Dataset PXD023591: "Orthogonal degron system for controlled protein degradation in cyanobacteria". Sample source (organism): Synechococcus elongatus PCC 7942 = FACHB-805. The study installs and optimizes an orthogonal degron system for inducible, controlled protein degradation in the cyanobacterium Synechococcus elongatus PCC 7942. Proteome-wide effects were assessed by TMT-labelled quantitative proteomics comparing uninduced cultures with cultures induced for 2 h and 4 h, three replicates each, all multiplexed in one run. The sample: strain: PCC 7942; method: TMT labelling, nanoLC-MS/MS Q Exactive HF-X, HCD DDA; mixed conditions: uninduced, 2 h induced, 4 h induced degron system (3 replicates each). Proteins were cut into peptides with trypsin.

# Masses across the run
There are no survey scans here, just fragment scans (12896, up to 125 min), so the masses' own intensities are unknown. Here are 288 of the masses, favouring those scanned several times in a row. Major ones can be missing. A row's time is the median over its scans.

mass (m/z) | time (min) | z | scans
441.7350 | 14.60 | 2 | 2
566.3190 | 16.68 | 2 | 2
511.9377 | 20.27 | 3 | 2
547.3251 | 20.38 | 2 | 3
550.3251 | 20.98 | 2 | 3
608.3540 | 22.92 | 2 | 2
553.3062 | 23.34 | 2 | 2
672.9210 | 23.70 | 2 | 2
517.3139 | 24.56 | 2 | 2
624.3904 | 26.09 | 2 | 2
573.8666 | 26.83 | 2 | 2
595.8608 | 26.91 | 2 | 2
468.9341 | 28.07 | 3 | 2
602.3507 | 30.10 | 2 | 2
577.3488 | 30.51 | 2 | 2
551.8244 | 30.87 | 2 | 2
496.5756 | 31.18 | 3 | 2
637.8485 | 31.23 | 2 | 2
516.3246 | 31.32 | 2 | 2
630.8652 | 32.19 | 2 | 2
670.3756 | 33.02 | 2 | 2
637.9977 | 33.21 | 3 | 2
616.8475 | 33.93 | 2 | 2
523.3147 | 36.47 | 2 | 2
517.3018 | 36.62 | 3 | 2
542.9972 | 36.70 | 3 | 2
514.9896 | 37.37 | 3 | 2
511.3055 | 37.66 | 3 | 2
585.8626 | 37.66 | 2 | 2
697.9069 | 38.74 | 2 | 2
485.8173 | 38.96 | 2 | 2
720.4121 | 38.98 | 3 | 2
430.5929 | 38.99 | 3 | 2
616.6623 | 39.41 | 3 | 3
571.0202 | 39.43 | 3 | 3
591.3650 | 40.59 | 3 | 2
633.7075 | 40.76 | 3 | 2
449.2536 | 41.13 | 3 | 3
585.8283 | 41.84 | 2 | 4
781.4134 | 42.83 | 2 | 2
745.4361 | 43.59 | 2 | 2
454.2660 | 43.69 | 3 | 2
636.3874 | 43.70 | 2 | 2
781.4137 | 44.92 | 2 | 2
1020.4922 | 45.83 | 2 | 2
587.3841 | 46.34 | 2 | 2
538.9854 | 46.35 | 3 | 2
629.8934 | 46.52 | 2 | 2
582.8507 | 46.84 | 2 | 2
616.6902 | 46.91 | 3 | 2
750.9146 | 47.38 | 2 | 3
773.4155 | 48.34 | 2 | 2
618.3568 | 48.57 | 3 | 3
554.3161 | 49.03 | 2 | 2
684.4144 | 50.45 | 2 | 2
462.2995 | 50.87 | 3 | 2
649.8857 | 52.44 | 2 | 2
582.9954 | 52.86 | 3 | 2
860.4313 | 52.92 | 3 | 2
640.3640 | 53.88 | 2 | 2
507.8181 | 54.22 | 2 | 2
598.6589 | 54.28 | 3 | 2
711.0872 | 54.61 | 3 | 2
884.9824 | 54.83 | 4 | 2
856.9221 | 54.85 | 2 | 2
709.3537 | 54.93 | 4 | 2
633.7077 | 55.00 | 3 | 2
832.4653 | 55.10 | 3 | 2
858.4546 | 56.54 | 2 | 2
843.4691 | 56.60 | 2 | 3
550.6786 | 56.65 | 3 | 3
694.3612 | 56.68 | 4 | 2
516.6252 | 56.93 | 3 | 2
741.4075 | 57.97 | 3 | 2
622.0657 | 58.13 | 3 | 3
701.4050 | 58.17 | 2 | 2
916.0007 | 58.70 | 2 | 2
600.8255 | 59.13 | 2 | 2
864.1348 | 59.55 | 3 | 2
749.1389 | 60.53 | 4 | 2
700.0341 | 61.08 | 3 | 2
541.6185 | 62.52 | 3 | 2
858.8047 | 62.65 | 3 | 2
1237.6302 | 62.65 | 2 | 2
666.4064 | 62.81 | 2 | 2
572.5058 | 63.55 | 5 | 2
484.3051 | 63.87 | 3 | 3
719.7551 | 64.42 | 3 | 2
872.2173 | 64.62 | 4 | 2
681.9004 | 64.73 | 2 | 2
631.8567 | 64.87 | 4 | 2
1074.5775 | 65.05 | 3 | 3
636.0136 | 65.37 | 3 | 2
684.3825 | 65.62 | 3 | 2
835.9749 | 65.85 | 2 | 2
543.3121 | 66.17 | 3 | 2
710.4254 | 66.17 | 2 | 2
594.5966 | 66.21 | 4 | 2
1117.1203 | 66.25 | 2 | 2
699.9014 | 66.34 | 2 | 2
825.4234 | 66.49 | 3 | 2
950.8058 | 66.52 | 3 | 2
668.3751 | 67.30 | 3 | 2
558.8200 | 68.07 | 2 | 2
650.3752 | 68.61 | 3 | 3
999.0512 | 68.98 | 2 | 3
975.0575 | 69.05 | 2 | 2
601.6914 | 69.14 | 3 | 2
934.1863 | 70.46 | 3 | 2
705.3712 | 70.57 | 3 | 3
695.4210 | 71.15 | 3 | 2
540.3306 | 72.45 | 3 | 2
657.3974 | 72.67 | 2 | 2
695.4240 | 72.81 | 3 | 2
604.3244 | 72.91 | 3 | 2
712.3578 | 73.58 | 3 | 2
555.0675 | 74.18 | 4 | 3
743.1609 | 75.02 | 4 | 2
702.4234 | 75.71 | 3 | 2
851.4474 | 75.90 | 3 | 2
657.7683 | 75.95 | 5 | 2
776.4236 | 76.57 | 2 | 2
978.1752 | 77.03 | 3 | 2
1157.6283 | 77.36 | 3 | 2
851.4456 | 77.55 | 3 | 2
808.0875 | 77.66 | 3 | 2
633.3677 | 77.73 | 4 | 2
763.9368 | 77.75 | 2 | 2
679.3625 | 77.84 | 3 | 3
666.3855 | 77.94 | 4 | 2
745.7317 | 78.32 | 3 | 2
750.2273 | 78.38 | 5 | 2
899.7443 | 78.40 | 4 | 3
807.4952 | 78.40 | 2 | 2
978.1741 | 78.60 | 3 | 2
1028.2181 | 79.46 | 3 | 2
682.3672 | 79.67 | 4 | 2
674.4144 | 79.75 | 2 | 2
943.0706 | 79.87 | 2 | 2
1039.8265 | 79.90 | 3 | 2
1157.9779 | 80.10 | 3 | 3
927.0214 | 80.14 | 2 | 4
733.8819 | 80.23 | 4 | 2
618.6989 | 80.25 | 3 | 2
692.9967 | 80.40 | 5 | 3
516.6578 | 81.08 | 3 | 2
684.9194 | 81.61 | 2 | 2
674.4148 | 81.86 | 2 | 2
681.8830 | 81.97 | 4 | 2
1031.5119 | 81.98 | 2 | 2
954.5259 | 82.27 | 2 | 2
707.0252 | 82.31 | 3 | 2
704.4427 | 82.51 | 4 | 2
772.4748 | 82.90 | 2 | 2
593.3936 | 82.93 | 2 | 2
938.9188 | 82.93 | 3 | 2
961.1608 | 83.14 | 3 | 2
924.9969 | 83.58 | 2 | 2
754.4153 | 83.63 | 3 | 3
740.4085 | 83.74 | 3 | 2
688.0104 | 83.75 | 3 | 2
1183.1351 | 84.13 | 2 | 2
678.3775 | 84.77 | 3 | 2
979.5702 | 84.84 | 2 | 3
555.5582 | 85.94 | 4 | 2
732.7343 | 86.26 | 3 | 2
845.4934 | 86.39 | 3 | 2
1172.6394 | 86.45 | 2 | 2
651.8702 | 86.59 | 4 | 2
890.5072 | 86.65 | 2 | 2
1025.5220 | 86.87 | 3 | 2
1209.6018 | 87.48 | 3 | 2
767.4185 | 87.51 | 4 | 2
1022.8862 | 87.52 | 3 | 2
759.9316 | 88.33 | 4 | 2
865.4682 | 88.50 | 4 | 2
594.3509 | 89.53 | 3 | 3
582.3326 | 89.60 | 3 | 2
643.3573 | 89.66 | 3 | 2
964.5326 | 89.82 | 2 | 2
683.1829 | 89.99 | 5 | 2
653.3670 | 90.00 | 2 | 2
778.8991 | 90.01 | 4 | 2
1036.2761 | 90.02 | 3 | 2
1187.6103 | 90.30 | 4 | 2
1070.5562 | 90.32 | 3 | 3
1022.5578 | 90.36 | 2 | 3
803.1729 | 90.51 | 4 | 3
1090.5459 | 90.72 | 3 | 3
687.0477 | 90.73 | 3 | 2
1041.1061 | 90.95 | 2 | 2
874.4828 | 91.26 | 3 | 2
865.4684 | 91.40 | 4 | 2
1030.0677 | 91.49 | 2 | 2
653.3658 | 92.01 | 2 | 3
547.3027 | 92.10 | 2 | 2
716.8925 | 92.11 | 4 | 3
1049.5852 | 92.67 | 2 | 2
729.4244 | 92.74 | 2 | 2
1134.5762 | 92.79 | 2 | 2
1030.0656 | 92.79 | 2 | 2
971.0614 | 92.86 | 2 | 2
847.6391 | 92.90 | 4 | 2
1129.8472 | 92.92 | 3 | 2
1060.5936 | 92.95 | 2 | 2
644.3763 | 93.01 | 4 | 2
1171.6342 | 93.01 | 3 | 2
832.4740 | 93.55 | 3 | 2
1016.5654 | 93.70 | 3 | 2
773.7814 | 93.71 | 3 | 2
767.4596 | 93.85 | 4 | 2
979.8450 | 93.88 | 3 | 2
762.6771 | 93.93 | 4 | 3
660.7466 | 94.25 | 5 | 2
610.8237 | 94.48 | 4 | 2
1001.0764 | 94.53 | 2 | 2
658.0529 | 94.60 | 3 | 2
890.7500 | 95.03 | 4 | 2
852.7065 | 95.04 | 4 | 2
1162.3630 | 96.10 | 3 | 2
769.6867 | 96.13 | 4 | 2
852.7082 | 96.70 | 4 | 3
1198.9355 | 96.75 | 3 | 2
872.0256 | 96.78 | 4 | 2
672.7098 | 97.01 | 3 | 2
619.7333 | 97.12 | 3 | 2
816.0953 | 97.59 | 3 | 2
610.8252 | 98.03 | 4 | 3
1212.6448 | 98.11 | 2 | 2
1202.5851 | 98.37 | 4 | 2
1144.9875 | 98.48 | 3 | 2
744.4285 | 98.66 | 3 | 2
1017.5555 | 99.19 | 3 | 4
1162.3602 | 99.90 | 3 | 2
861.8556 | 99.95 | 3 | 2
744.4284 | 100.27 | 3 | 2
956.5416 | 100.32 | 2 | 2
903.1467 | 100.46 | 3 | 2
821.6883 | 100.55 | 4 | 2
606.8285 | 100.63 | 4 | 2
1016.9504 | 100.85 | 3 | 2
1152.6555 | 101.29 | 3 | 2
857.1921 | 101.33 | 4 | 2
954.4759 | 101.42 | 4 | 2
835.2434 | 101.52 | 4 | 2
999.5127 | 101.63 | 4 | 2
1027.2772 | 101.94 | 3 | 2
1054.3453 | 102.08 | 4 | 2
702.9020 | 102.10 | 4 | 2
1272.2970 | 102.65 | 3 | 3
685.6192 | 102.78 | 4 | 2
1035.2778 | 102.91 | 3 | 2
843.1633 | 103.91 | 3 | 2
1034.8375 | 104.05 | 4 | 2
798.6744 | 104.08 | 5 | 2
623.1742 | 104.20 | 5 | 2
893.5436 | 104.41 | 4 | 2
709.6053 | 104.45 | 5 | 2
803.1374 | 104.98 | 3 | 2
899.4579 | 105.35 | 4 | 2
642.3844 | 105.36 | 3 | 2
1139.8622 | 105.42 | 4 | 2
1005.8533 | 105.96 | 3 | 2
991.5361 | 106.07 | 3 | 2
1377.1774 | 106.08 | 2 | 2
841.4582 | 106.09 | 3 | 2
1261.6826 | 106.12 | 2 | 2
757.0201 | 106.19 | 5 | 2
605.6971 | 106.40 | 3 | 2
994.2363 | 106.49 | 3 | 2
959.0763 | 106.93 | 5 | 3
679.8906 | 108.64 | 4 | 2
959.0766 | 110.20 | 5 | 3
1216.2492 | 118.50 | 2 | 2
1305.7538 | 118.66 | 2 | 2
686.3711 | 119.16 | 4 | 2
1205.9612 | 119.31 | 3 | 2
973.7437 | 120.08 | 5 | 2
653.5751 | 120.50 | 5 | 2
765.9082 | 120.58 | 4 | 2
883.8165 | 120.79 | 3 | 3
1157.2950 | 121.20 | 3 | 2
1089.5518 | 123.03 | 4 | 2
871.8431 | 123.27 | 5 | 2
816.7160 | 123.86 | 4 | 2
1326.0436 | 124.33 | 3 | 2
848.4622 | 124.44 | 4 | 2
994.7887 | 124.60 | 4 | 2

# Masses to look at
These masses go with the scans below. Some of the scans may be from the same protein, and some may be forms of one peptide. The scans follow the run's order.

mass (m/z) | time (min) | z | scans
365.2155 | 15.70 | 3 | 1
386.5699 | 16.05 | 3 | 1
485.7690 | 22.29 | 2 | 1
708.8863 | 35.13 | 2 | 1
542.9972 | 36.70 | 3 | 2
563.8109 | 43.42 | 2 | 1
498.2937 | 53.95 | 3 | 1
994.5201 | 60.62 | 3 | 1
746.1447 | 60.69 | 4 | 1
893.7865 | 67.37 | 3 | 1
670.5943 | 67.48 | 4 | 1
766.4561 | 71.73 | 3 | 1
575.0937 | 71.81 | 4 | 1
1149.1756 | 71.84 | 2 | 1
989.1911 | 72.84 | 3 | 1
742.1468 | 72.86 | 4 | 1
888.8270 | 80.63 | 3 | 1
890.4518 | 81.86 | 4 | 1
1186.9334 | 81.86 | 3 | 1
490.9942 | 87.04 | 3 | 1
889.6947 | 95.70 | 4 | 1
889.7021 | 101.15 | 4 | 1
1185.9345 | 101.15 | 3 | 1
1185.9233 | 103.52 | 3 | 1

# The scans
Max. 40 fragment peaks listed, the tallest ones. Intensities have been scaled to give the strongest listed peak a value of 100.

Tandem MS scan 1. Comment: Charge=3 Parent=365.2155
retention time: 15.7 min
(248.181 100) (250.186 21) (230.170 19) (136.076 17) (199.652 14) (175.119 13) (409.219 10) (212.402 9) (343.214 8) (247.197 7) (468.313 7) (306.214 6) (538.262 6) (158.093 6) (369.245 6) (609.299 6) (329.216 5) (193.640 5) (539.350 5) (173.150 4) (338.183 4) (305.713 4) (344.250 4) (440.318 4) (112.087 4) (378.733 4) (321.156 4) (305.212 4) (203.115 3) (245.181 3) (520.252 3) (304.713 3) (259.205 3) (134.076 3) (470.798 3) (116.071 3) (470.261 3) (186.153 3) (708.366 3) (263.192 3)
Peak assignments: y1 = 175.119, y2 = 338.183, y3 = 409.219, y4 = 538.262, y5 = 609.299, y6 = 708.366, b1(2+) = 193.640, b4(2+) = 343.214, b5(2+) = 378.733, y1-NH3 = 158.093, y2-NH3 = 321.156, y4-H2O = 520.252, b2-NH3 = 468.313, b3-NH3 = 539.350, imm R-NH3 = 112.087, imm Y = 136.076, intact tag = 230.170
Match: (tmt)-RVAEAYR - very high
Protein: GTP cyclohydrolase 1 (folE, Q54769)

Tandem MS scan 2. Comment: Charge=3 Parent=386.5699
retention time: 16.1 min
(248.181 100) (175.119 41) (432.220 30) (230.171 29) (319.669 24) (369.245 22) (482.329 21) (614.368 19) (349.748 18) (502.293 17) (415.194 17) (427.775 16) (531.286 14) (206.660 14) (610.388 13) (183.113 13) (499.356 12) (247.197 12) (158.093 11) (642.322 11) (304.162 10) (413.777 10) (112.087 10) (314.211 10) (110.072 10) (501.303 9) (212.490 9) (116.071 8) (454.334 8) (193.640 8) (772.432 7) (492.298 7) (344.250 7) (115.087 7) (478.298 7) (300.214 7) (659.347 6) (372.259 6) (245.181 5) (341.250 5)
Peak assignments: y1 = 175.119, y2 = 304.162, y3 = 432.220, y4 = 531.286, y5 = 659.347, y6 = 772.432, b1(2+) = 193.640, b2 = 499.356, b3(2+) = 314.211, b5(2+) = 427.775, b6(2+) = 492.298, y1-NH3 = 158.093, y3-NH3 = 415.194, y5-NH3 = 642.322, b2-NH3 = 482.329, b3-NH3 = 610.388, imm R-NH3 = 112.087, intact tag = 230.171
Match: (tmt)-RLQVQER - very high
Protein: GTP cyclohydrolase 1 (folE, Q54769)

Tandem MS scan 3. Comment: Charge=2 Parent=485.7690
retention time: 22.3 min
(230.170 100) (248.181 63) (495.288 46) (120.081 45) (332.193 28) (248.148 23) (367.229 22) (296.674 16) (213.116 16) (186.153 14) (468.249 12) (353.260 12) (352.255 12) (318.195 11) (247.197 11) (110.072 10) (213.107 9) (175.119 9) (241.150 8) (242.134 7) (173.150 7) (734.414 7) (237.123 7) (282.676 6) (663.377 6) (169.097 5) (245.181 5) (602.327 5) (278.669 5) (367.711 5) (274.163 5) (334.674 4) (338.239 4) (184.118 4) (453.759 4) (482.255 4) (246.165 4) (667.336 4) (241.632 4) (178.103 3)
Peak assignments: y2 = 237.123, b1 = 367.229, b2 = 495.288, b4 = 663.377, b4(2+) = 332.193, b5 = 734.414, b5(2+) = 367.711, imm H = 110.072, imm F = 120.081, intact tag = 230.170
Match: (tmt)-HQPAAFA - high
Protein: GTP cyclohydrolase 1 (folE, Q54769)

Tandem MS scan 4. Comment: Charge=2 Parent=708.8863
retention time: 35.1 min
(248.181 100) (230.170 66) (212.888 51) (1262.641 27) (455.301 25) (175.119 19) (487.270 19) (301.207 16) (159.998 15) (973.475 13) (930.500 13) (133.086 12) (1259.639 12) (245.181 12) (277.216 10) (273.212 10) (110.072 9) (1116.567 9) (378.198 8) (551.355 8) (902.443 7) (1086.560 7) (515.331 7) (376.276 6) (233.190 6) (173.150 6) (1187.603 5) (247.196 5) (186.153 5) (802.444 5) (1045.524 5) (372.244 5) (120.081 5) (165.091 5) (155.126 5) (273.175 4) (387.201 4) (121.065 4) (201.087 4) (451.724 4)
Peak assignments: y1 = 175.119, y5 = 515.331, y8 = 802.444, y9 = 930.500, y10 = 1045.524, y11 = 1116.567, b1 = 301.207, b2 = 372.244, b3 = 487.270, b7 = 902.443, b8 = 973.475, b9 = 1086.560, a1 = 273.212, intact tag = 230.170
Match: (tmt)-AADQSAEAIVGR - very high
Protein: Hydrophobe/amphiphile efflux-1 HAE1 (Synpcc7942_2369, Q31KM0)

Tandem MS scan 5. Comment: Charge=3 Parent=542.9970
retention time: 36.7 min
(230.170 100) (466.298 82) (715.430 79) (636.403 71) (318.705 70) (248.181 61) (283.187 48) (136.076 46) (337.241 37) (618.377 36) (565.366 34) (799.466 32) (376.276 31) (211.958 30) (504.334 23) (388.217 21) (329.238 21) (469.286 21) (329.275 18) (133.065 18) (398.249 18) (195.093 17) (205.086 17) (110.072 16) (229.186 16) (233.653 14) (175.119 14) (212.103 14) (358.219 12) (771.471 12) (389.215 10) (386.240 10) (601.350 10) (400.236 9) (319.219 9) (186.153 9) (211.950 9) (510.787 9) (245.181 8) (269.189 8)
Peak assignments: y1 = 376.276, y2 = 504.334, y3 = 618.377, y4 = 715.430, y4(2+) = 358.219, b1 = 329.238, b2 = 466.298, b2(2+) = 233.653, b3 = 565.366, b3(2+) = 283.187, b4 = 636.403, b4(2+) = 318.705, b5 = 799.466, b5(2+) = 400.236, y3-NH3 = 601.350, a5 = 771.471, internal PN = 212.103, imm H = 110.072, imm Y = 136.076, intact tag = 230.170
Match: (tmt)-VHVAYIPNQK(tmt) - very high
Protein: GTP cyclohydrolase 1 (folE, Q54769)

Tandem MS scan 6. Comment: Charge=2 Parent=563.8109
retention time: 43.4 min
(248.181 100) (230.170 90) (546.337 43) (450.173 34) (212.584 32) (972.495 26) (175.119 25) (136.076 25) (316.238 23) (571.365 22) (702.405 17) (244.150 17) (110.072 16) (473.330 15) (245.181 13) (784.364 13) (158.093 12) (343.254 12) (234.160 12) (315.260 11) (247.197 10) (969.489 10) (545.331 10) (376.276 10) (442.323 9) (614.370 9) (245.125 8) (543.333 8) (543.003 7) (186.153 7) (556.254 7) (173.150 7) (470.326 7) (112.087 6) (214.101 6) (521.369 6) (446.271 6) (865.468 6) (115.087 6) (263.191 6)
Peak assignments: y1 = 175.119, y4 = 556.254, y6 = 784.364, b1 = 343.254, b2 = 442.323, b3 = 571.365, b4 = 702.405, b5 = 865.468, y1-NH3 = 158.093, y2-NH3 = 245.125, a1 = 315.260, imm R-NH3 = 112.087, imm Y = 136.076, intact tag = 230.170
Match: (tmt)-IVEMYSR - very high
Protein: GTP cyclohydrolase 1 (folE, Q54769)

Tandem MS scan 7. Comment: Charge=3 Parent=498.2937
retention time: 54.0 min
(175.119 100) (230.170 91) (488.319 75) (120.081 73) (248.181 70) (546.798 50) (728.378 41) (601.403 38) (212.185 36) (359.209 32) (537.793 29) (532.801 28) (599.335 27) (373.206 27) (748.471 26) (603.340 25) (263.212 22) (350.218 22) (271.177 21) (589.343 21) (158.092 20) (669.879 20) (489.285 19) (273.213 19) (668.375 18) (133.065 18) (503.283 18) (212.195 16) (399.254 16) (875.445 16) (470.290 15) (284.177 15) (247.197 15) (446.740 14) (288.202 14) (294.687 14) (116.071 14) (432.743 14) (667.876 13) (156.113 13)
Peak assignments: y1 = 175.119, y2 = 288.202, y4 = 488.319, y5 = 601.403, y6 = 748.471, b4(2+) = 373.206, b5(2+) = 446.740, b6(2+) = 503.283, b7(2+) = 546.798, b8(2+) = 603.340, y1-NH3 = 158.092, y2-NH3 = 271.177, b2-NH3 = 470.290, b3-NH3 = 599.335, b4-NH3 = 728.378, b5-NH3 = 875.445, b7-H2O(2+) = 537.793, imm F = 120.081, intact tag = 230.170
Match: (tmt)-TREEFLSLIR - very high
Protein: GTP cyclohydrolase 1 (folE, Q54769)

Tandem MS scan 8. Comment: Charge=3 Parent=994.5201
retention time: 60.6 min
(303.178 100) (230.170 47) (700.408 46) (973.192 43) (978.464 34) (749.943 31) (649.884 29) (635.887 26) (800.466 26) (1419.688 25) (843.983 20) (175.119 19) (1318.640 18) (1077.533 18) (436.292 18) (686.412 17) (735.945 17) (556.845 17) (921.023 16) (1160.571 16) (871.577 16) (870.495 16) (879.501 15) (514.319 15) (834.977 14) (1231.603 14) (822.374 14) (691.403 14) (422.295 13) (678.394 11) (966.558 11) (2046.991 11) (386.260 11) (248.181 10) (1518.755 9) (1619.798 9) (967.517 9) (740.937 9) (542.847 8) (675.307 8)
Peak assignments: y1 = 175.119, y2 = 303.178, y5 = 675.307, y6 = 822.374, y8 = 978.464, y9 = 1077.533, b2 = 386.260, b3 = 514.319, b4 = 871.577, b4(2+) = 436.292, b7(2+) = 556.845, b8(2+) = 649.884, b9(2+) = 700.408, b10(2+) = 749.943, b11(2+) = 800.466, b12(2+) = 843.983, b13(2+) = 879.501, y10-CH4SO = 1160.571, y11-CH4SO = 1231.603, y12-CH4SO = 1318.640, y13-CH4SO = 1419.688, y14-CH4SO = 1518.755, y15-CH4SO = 1619.798, y19-CH4SO = 2046.991, b9-H2O(2+) = 691.403, b10-H2O(2+) = 740.937, b12-H2O(2+) = 834.977, b13-H2O(2+) = 870.495, precursor-CH4SO(3+) = 973.192, intact tag = 230.170
Match: (tmt)-GVQK(tmt)PGSWTVTSAM(ox)VGVFQEDQR - very high
Protein: GTP cyclohydrolase 1 (folE, Q54769)

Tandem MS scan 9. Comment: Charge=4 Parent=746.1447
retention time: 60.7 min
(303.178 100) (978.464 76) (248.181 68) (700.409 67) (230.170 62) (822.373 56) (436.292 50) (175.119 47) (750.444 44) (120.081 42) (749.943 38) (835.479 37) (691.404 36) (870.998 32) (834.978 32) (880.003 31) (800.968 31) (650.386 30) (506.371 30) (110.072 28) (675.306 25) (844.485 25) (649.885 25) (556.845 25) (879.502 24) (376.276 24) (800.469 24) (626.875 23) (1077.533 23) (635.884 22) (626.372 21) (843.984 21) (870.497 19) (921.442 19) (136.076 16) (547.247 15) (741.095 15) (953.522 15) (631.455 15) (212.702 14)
Same neutral mass as scan 8, at another charge and at about the same time. The peaks in common include scan 8's b12(2+), b13(2+), y1, y2, y5, y6, y8 and y9.
Peak assignments: y1 = 175.119, y2 = 303.178, y4 = 547.247, y5 = 675.306, y6 = 822.373, y7 = 921.442, y8 = 978.464, y9 = 1077.533, b4(2+) = 436.292, b7(2+) = 556.845, b8(2+) = 649.885, b9(2+) = 700.409, b10(2+) = 749.943, b11(2+) = 800.469, b12(2+) = 843.984, b13(2+) = 879.502, b9-H2O(2+) = 691.404, b12-H2O(2+) = 834.978, b13-H2O(2+) = 870.497, imm F = 120.081, intact tag = 230.170, b8(2+) iso1 = 650.386, b10(2+) iso1 = 750.444, b11(2+) iso1 = 800.968, b12-H2O(2+) iso1 = 835.479, b12(2+) iso1 = 844.485, b13-H2O(2+) iso1 = 870.998, b13(2+) iso1 = 880.003
Match: (tmt)-GVQK(tmt)PGSWTVTSAM(ox)VGVFQEDQR - very high
Protein: GTP cyclohydrolase 1 (folE, Q54769)

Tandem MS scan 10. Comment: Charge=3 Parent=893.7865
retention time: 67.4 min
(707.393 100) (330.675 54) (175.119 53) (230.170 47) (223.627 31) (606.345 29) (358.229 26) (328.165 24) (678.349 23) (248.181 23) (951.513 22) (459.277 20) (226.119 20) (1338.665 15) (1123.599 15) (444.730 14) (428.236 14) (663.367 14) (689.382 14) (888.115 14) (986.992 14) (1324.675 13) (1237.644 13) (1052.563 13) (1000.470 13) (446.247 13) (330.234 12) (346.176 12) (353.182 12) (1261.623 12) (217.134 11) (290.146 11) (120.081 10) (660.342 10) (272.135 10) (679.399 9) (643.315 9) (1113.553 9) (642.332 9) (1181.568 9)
Peak assignments: y1 = 175.119, y2 = 290.146, y3 = 446.247, y3(2+) = 223.627, y5 = 660.342, y5(2+) = 330.675, y7(2+) = 444.730, y11(2+) = 678.349, y17(2+) = 986.992, b1 = 358.229, b2 = 459.277, b3 = 606.345, b4 = 707.393, b6 = 951.513, b7 = 1052.563, b8 = 1123.599, b9 = 1237.644, b10 = 1324.675, y2-H2O = 272.135, y3-H2O = 428.236, y5-H2O = 642.332, y5-NH3 = 643.315, y8-NH3 = 1000.470, y9-NH3 = 1113.553, y11-NH3 = 1338.665, b4-H2O = 689.382, a1 = 330.234, a4 = 679.399, precursor-NH3(3+) = 888.115, internal PQ = 226.119, internal FTP-H2O = 328.165, internal FTP = 346.176, imm F = 120.081, intact tag = 230.170
Match: (tmt)-QTFTPFTANSPQIEIDVDRDR - very high
Protein: Hydrophobe/amphiphile efflux-1 HAE1 (Synpcc7942_2369, Q31KM0)

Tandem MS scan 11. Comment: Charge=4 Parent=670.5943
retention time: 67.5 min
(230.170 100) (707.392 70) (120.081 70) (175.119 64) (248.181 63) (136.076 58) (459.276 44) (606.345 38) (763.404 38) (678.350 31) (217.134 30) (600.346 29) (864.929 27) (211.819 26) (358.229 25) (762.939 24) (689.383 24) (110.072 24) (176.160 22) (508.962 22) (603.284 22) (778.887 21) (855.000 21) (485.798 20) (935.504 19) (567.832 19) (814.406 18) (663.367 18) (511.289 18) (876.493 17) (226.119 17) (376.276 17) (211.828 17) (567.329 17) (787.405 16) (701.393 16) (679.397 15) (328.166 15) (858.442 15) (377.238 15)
Same neutral mass as scan 10, at another charge and at about the same time. The peaks in common include that scan's b1, b2, b3, b4, y1 and y11(2+).
Peak assignments: y1 = 175.119, y11(2+) = 678.350, y13(2+) = 778.887, y14(2+) = 814.406, y15(2+) = 864.929, b1 = 358.229, b2 = 459.276, b3 = 606.345, b4 = 707.392, b4-H2O = 689.383, a4 = 679.397, imm F = 120.081, intact tag = 230.170
Match: (tmt)-QTFTPFTANSPQIEIDVDRDR - high
Protein: Hydrophobe/amphiphile efflux-1 HAE1 (Synpcc7942_2369, Q31KM0)

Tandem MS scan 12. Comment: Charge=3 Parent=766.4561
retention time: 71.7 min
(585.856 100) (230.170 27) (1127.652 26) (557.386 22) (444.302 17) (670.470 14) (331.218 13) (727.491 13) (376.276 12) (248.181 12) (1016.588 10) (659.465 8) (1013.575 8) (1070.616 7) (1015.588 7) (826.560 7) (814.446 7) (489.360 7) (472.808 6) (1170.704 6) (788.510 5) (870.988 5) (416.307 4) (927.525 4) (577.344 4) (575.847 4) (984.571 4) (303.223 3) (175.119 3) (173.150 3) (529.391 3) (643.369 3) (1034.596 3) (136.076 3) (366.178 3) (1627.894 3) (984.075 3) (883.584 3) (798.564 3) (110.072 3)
Peak assignments: y1 = 376.276, y2 = 489.360, y4 = 659.465, y5 = 788.510, y6(2+) = 472.808, y8 = 1170.704, y8(2+) = 585.856, y9(2+) = 643.369, y13 = 1627.894, y13(2+) = 814.446, y14(2+) = 870.988, y15(2+) = 927.525, y16(2+) = 984.075, b1 = 331.218, b2 = 444.302, b3 = 557.386, b4 = 670.470, b5 = 727.491, b6 = 826.560, b7 = 883.584, b9 = 1127.652, y8-NH3(2+) = 577.344, a1 = 303.223, a2 = 416.307, a3 = 529.391, a6 = 798.564, intact tag = 230.170, y16(2+) iso1 = 984.571
Match: (tmt)-TLLLGVGEDPEREGLLK(tmt) - very high
Protein: GTP cyclohydrolase 1 (folE, Q54769)

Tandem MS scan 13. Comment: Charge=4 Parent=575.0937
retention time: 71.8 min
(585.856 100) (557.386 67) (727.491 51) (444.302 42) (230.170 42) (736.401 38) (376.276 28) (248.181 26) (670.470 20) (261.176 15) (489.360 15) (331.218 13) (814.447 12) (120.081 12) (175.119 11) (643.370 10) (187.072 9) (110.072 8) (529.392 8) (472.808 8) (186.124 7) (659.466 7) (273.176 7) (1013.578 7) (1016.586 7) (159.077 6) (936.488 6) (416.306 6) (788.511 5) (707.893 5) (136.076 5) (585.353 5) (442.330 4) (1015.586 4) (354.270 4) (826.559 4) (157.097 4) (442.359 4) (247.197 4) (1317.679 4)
Same neutral mass as scan 12, at another charge and at about the same time. Recurring here: that scan's y1, y2, y4, y5, y6(2+), y8(2+), y9(2+) and y13(2+).
Peak assignments: y1 = 376.276, y2 = 489.360, y4 = 659.466, y5 = 788.511, y6(2+) = 472.808, y8(2+) = 585.856, y9(2+) = 643.370, y10(2+) = 707.893, y11(2+) = 736.401, y13(2+) = 814.447, b1 = 331.218, b2 = 444.302, b3 = 557.386, b4 = 670.470, b5 = 727.491, b6 = 826.559, a2 = 416.306, a3 = 529.392, internal GV = 157.097, internal GE-CO = 159.077, internal GE = 187.072, intact tag = 230.170
Match: (tmt)-TLLLGVGEDPEREGLLK(tmt) - very high
Protein: GTP cyclohydrolase 1 (folE, Q54769)

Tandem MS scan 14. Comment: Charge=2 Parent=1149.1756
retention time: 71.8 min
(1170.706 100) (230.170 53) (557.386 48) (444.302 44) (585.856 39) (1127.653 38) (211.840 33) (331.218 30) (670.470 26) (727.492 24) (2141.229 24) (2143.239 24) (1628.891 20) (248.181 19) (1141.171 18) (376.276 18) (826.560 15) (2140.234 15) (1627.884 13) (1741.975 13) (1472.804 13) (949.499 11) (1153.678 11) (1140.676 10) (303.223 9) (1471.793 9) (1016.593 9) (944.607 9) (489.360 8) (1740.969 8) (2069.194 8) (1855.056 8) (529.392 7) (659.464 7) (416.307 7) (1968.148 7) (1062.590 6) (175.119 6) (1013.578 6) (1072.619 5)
Same neutral mass as scan 13, at another charge and at about the same time. Recurring here: scan 13's b3, b4, b5, b6, y1, y2, y4 and y8(2+).
Peak assignments: y1 = 376.276, y2 = 489.360, y4 = 659.464, y6 = 944.607, y8 = 1170.706, y8(2+) = 585.856, y11 = 1471.793, y13 = 1627.884, y14 = 1740.969, b1 = 331.218, b2 = 444.302, b3 = 557.386, b4 = 670.470, b5 = 727.492, b6 = 826.560, b9 = 1127.653, y8-NH3 = 1153.678, a1 = 303.223, a2 = 416.307, a3 = 529.392, intact tag = 230.170, y11 iso1 = 1472.804, y13 iso1 = 1628.891, y14 iso1 = 1741.975
Match: (tmt)-TLLLGVGEDPEREGLLK(tmt) - very high
Protein: GTP cyclohydrolase 1 (folE, Q54769)

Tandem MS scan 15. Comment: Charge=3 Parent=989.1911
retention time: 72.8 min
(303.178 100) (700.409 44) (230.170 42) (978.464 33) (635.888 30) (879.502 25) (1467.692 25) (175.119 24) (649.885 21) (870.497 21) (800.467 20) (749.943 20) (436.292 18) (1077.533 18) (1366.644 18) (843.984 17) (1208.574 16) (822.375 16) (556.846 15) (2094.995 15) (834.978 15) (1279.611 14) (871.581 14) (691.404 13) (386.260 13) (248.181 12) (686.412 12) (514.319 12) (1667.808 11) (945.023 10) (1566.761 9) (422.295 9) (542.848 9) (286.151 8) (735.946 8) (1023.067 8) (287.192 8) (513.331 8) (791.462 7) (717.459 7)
Compared with scan 8, this peptide measures about 15.99 Da lighter. Shared peaks include scan 8's b11(2+), b12(2+), b13(2+), y1, y2, y6, y8 and y9.
Peak assignments: y1 = 175.119, y2 = 303.178, y6 = 822.375, y8 = 978.464, y9 = 1077.533, y10 = 1208.574, y11 = 1279.611, y12 = 1366.644, y13 = 1467.692, y14 = 1566.761, y15 = 1667.808, y19 = 2094.995, b1 = 287.192, b2 = 386.260, b3 = 514.319, b4 = 871.581, b4(2+) = 436.292, b6(2+) = 513.331, b7(2+) = 556.846, b8(2+) = 649.885, b9(2+) = 700.409, b10(2+) = 749.943, b11(2+) = 800.467, b12(2+) = 843.984, b13(2+) = 879.502, b14(2+) = 945.023, b16(2+) = 1023.067, y2-NH3 = 286.151, b9-H2O(2+) = 691.404, b11-H2O(2+) = 791.462, b12-H2O(2+) = 834.978, b13-H2O(2+) = 870.497, intact tag = 230.170
Match: (tmt)-GVQK(tmt)PGSWTVTSAMVGVFQEDQR - very high
Protein: GTP cyclohydrolase 1 (folE, Q54769)

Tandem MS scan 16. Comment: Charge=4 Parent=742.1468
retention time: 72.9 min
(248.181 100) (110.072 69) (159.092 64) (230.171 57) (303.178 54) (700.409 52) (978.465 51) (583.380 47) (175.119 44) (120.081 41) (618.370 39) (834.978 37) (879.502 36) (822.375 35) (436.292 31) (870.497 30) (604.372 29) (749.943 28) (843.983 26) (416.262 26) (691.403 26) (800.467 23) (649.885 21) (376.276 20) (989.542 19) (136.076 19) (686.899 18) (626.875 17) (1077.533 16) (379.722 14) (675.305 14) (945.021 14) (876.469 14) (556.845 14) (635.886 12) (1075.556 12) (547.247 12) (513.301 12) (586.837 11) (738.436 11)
Same neutral mass as scan 15, at another charge and at about the same time. The peaks in common include scan 15's b12(2+), b13(2+), b14(2+), y1, y2, y6, y8 and y9.
Peak assignments: y1 = 175.119, y2 = 303.178, y4 = 547.247, y5 = 675.305, y6 = 822.375, y8 = 978.465, y9 = 1077.533, b4(2+) = 436.292, b7(2+) = 556.845, b8(2+) = 649.885, b9(2+) = 700.409, b10(2+) = 749.943, b11(2+) = 800.467, b12(2+) = 843.983, b13(2+) = 879.502, b14(2+) = 945.021, b9-H2O(2+) = 691.403, b12-H2O(2+) = 834.978, b13-H2O(2+) = 870.497, internal QK(tmt)P = 583.380, imm F = 120.081, imm W = 159.092, intact tag = 230.171
Match: (tmt)-GVQK(tmt)PGSWTVTSAMVGVFQEDQR - very high
Protein: GTP cyclohydrolase 1 (folE, Q54769)

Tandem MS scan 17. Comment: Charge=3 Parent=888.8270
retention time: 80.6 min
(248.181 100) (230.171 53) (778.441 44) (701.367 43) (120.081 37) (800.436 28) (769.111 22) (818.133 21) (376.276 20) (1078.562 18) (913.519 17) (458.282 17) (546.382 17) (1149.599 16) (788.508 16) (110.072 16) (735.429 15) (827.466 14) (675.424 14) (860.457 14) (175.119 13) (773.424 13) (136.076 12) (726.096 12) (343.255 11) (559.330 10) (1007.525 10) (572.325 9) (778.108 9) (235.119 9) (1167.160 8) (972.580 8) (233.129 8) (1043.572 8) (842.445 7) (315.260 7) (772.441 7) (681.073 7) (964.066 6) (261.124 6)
Peak assignments: y1 = 376.276, y3 = 546.382, y4 = 675.424, y5 = 788.508, b3 = 559.330, b5 = 773.424, b6 = 860.457, b7 = 1007.525, b8 = 1078.562, b9 = 1149.599, b6-H2O = 842.445, imm F = 120.081, intact tag = 230.171
Match: (tmt)-SIEVDSFAAPGTSTGQVIEGLK(tmt) - high
Protein: Hydrophobe/amphiphile efflux-1 HAE1 (Synpcc7942_2369, Q31KM0)

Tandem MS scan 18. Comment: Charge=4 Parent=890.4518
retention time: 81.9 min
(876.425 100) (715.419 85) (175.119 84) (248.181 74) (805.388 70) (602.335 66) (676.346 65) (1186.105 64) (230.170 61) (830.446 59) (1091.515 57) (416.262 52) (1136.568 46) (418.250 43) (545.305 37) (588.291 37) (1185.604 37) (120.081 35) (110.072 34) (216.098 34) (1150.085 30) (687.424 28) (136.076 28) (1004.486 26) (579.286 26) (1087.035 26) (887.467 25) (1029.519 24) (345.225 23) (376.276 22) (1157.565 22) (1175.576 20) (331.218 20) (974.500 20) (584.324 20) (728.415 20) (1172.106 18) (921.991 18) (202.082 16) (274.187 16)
Peak assignments: y1 = 175.119, y2 = 274.187, y3 = 345.225, y4 = 416.262, y5 = 545.305, y6 = 676.346, y7 = 805.388, y8 = 876.425, y9 = 1004.486, y10 = 1091.515, y19(2+) = 1029.519, y20(2+) = 1087.035, y21(2+) = 1136.568, b1 = 331.218, b2 = 418.250, b4 = 602.335, b5 = 715.419, b4-H2O = 584.324, b10-NH3 = 1157.565, a5 = 687.424, internal SN = 202.082, internal SQ = 216.098, intact tag = 230.170
Match: (tmt)-TSPSLNGSNSLVDAIRPETEAVSQAEMEAAVR - very high
Protein: GTP cyclohydrolase 1 (folE, Q54769)

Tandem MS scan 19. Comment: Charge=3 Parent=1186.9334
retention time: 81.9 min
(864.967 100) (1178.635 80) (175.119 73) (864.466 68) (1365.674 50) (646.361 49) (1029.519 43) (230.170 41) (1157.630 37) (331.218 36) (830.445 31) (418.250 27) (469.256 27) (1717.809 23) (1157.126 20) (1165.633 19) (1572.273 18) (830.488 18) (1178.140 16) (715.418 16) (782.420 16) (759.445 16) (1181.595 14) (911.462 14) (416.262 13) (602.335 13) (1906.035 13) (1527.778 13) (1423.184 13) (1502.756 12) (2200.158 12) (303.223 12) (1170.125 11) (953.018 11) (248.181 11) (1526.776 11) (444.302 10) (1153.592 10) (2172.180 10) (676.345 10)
Same neutral mass as scan 18, at another charge and at about the same time. Shared peaks include that scan's b1, b2, b4, b5, y1, y4, y6 and y19(2+).
Peak assignments: y1 = 175.119, y4 = 416.262, y6 = 676.345, y16 = 1717.809, y19(2+) = 1029.519, y26(2+) = 1365.674, b1 = 331.218, b2 = 418.250, b4 = 602.335, b5 = 715.418, b28(2+) = 1572.273, a1 = 303.223, intact tag = 230.170
Match: (tmt)-TSPSLNGSNSLVDAIRPETEAVSQAEMEAAVR - high
Protein: GTP cyclohydrolase 1 (folE, Q54769)
Another precursor seems to contribute: (tmt)-TLSDLAPHRLEEIAEFFR, 2+, precursor 1187.14. Ions: b2 = 444.302, y3 = 469.256, b4 = 646.361, b5 = 759.445, y6 = 782.420, b6 = 830.488, y7 = 911.462, y9 = 1153.592

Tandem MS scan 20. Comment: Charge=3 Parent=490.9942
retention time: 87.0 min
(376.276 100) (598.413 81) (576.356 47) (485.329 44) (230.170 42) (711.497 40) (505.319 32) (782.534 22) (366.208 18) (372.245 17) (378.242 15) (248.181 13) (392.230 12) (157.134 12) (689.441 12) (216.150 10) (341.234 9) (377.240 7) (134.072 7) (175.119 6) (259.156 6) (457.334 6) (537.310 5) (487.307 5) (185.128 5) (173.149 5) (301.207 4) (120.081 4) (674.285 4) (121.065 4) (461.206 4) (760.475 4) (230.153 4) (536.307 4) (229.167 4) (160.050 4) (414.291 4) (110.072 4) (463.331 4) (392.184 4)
Peak assignments: y1 = 376.276, b1 = 301.207, b2 = 414.291, b3 = 485.329, b4 = 598.413, b5 = 711.497, a3 = 457.334, internal LA-CO = 157.134, internal LA = 185.128, intact tag = 230.170
Match: (tmt)-ALAIIDRLK(tmt) - very high
Protein: Hydrophobe/amphiphile efflux-1 HAE1 (Synpcc7942_2369, Q31KM0)

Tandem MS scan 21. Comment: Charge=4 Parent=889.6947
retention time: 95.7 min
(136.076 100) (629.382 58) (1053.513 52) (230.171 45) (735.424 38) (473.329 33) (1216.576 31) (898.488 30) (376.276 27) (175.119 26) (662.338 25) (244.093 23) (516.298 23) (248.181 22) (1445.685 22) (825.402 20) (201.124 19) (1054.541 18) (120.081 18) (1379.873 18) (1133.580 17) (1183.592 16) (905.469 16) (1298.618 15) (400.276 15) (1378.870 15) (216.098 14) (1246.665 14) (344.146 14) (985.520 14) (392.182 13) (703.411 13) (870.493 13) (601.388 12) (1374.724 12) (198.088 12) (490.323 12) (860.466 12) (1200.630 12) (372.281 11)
Peak assignments: y1 = 175.119, y7 = 860.466, y9 = 1054.541, y10 = 1183.592, y11 = 1298.618, y12 = 1445.685, b2 = 490.323, b5 = 735.424, b6 = 898.488, b7 = 985.520, a6 = 870.493, internal LDD = 344.146, imm F = 120.081, imm Y = 136.076, intact tag = 230.171
Match: (tmt)-FLTSGYSQSLDDLVNGAIFDEGHNEMVLVR - high
Protein: GTP cyclohydrolase 1 (folE, Q54769)
Another precursor seems to contribute: (tmt)-EM(ox)GVYLDYISSGLS, 2+, precursor 889.94. Ions: b4 = 662.338, b5 = 825.402, b7 = 1053.513, b8 = 1216.576

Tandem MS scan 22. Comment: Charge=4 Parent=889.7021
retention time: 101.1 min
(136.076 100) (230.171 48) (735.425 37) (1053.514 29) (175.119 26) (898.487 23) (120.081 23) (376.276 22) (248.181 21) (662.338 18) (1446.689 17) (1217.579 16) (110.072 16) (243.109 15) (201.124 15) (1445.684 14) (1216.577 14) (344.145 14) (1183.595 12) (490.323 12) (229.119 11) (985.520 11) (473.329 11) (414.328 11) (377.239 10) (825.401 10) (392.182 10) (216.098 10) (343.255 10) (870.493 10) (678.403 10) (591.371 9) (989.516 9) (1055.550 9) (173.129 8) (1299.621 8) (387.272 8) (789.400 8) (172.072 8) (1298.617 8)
Same precursor as scan 21, but 5 min later. Shared peaks include that scan's b2, b5, b6, b7, y1, y10, y11 and y12.
Peak assignments: y1 = 175.119, y3 = 387.272, y10 = 1183.595, y11 = 1298.617, y12 = 1445.684, b1 = 377.239, b2 = 490.323, b3 = 591.371, b4 = 678.403, b5 = 735.425, b6 = 898.487, b7 = 985.520, a6 = 870.493, internal NG = 172.072, internal SL-CO = 173.129, internal SL = 201.124, internal SQ = 216.098, internal LD = 229.119, internal NGA = 243.109, internal LDD = 344.145, imm H = 110.072, imm F = 120.081, imm Y = 136.076, intact tag = 230.171, y11 iso1 = 1299.621, y12 iso1 = 1446.689
Match: (tmt)-FLTSGYSQSLDDLVNGAIFDEGHNEMVLVR - high
Protein: GTP cyclohydrolase 1 (folE, Q54769)

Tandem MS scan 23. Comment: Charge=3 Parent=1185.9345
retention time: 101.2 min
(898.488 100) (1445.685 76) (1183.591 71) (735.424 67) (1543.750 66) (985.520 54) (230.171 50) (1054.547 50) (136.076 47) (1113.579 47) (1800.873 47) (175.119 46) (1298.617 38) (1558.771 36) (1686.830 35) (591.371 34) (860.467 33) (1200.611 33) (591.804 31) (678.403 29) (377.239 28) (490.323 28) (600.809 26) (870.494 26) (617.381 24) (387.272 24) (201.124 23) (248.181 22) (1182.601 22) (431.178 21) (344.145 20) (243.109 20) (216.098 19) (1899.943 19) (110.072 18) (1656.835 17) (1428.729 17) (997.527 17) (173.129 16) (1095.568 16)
Same neutral mass as scan 22, in a different charge state and at about the same time. The peaks in common include scan 22's b5, b6, b7, y1, y3, y10, y11 and y12.
Peak assignments: y1 = 175.119, y3 = 387.272, y5 = 617.381, y7 = 860.467, y8 = 997.527, y9 = 1054.547, y10 = 1183.591, y11 = 1298.617, y12 = 1445.685, y13 = 1558.771, y15 = 1686.830, y16 = 1800.873, y17 = 1899.943, b1 = 377.239, b2 = 490.323, b3 = 591.371, b4 = 678.403, b5 = 735.424, b6 = 898.488, b7 = 985.520, b8 = 1113.579, b9 = 1200.611, b11 = 1428.729, b12 = 1543.750, b13 = 1656.835, b8-H2O = 1095.568, b9-H2O = 1182.601, a6 = 870.494, internal SL-CO = 173.129, internal SL = 201.124, internal SQ = 216.098, internal NGA = 243.109, internal LDD = 344.145, internal SLDD = 431.178, imm H = 110.072, imm Y = 136.076, intact tag = 230.171
Match: (tmt)-FLTSGYSQSLDDLVNGAIFDEGHNEMVLVR - very high
Protein: GTP cyclohydrolase 1 (folE, Q54769)

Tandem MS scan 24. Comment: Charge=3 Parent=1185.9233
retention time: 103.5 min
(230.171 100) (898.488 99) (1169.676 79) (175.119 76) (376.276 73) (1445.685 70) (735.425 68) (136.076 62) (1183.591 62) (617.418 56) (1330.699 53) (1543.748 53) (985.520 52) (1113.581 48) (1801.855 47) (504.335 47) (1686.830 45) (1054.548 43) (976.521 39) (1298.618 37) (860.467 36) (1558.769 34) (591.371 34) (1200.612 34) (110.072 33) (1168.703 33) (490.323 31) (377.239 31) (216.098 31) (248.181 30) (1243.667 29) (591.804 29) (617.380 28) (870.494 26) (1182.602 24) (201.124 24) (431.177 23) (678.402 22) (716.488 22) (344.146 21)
Same neutral mass as scan 21, at another charge, but 8 min later. The peaks in common include that scan's b6, b7, y1, y7, y9, y10, y11 and y12.
Peak assignments: y1 = 175.119, y5 = 617.380, y7 = 860.467, y9 = 1054.548, y10 = 1183.591, y11 = 1298.618, y12 = 1445.685, y13 = 1558.769, y15 = 1686.830, b1 = 377.239, b2 = 490.323, b3 = 591.371, b4 = 678.402, b5 = 735.425, b6 = 898.488, b7 = 985.520, b8 = 1113.581, b9 = 1200.612, b12 = 1543.748, b9-H2O = 1182.602, a6 = 870.494, internal SL = 201.124, internal SQ = 216.098, internal LDD = 344.146, internal SLDD = 431.177, imm H = 110.072, imm Y = 136.076, intact tag = 230.171
Match: (tmt)-FLTSGYSQSLDDLVNGAIFDEGHNEMVLVR - very high
Protein: GTP cyclohydrolase 1 (folE, Q54769)

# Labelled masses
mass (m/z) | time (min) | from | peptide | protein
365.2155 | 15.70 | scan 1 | (tmt)-RVAEAYR | folE
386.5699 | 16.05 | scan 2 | (tmt)-RLQVQER | folE
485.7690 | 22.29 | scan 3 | (tmt)-HQPAAFA | folE
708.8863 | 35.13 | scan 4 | (tmt)-AADQSAEAIVGR | Hydrophobe/amphiphile efflux-1 HAE1 (Q31KM0)
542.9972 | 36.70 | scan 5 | (tmt)-VHVAYIPNQK(tmt) | folE
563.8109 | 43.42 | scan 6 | (tmt)-IVEMYSR | folE
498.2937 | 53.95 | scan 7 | (tmt)-TREEFLSLIR | folE
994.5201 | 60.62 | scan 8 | (tmt)-GVQK(tmt)PGSWTVTSAM(ox)VGVFQEDQR | folE
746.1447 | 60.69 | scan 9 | (tmt)-GVQK(tmt)PGSWTVTSAM(ox)VGVFQEDQR | folE
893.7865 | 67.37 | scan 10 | (tmt)-QTFTPFTANSPQIEIDVDRDR | Hydrophobe/amphiphile efflux-1 HAE1 (Q31KM0)
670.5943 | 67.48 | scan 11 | (tmt)-QTFTPFTANSPQIEIDVDRDR | Hydrophobe/amphiphile efflux-1 HAE1 (Q31KM0)
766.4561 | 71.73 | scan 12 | (tmt)-TLLLGVGEDPEREGLLK(tmt) | folE
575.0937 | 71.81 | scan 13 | (tmt)-TLLLGVGEDPEREGLLK(tmt) | folE
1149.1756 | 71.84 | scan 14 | (tmt)-TLLLGVGEDPEREGLLK(tmt) | folE
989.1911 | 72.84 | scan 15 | (tmt)-GVQK(tmt)PGSWTVTSAMVGVFQEDQR | folE
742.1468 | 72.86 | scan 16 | (tmt)-GVQK(tmt)PGSWTVTSAMVGVFQEDQR | folE
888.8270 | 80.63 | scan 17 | (tmt)-SIEVDSFAAPGTSTGQVIEGLK(tmt) | Hydrophobe/amphiphile efflux-1 HAE1 (Q31KM0)
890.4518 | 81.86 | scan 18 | (tmt)-TSPSLNGSNSLVDAIRPETEAVSQAEMEAAVR | folE
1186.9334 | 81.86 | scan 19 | (tmt)-TSPSLNGSNSLVDAIRPETEAVSQAEMEAAVR | folE
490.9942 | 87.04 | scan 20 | (tmt)-ALAIIDRLK(tmt) | Hydrophobe/amphiphile efflux-1 HAE1 (Q31KM0)
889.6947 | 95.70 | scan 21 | (tmt)-FLTSGYSQSLDDLVNGAIFDEGHNEMVLVR | folE
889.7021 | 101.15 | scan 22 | (tmt)-FLTSGYSQSLDDLVNGAIFDEGHNEMVLVR | folE
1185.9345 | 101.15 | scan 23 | (tmt)-FLTSGYSQSLDDLVNGAIFDEGHNEMVLVR | folE
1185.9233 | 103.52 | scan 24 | (tmt)-FLTSGYSQSLDDLVNGAIFDEGHNEMVLVR | folE

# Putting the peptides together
- Scans 1, 2, 3, 5, 6, 7, 8, 9, 12, 13, 14, 15, 16, 18, 19, 21, 22, 23 and 24: 10 peptides of GTP cyclohydrolase 1 (folE, Q54769). These scans cover residues 2-50, 54-90, 109-118, 128-141 and 174-213 of its 213 residues.
- Scans 4, 10, 11, 17 and 20: 4 peptides of Hydrophobe/amphiphile efflux-1 HAE1 (Synpcc7942_2369, Q31KM0). These scans cover residues 533-541, 640-651, 718-738 and 827-848 of its 1056 residues.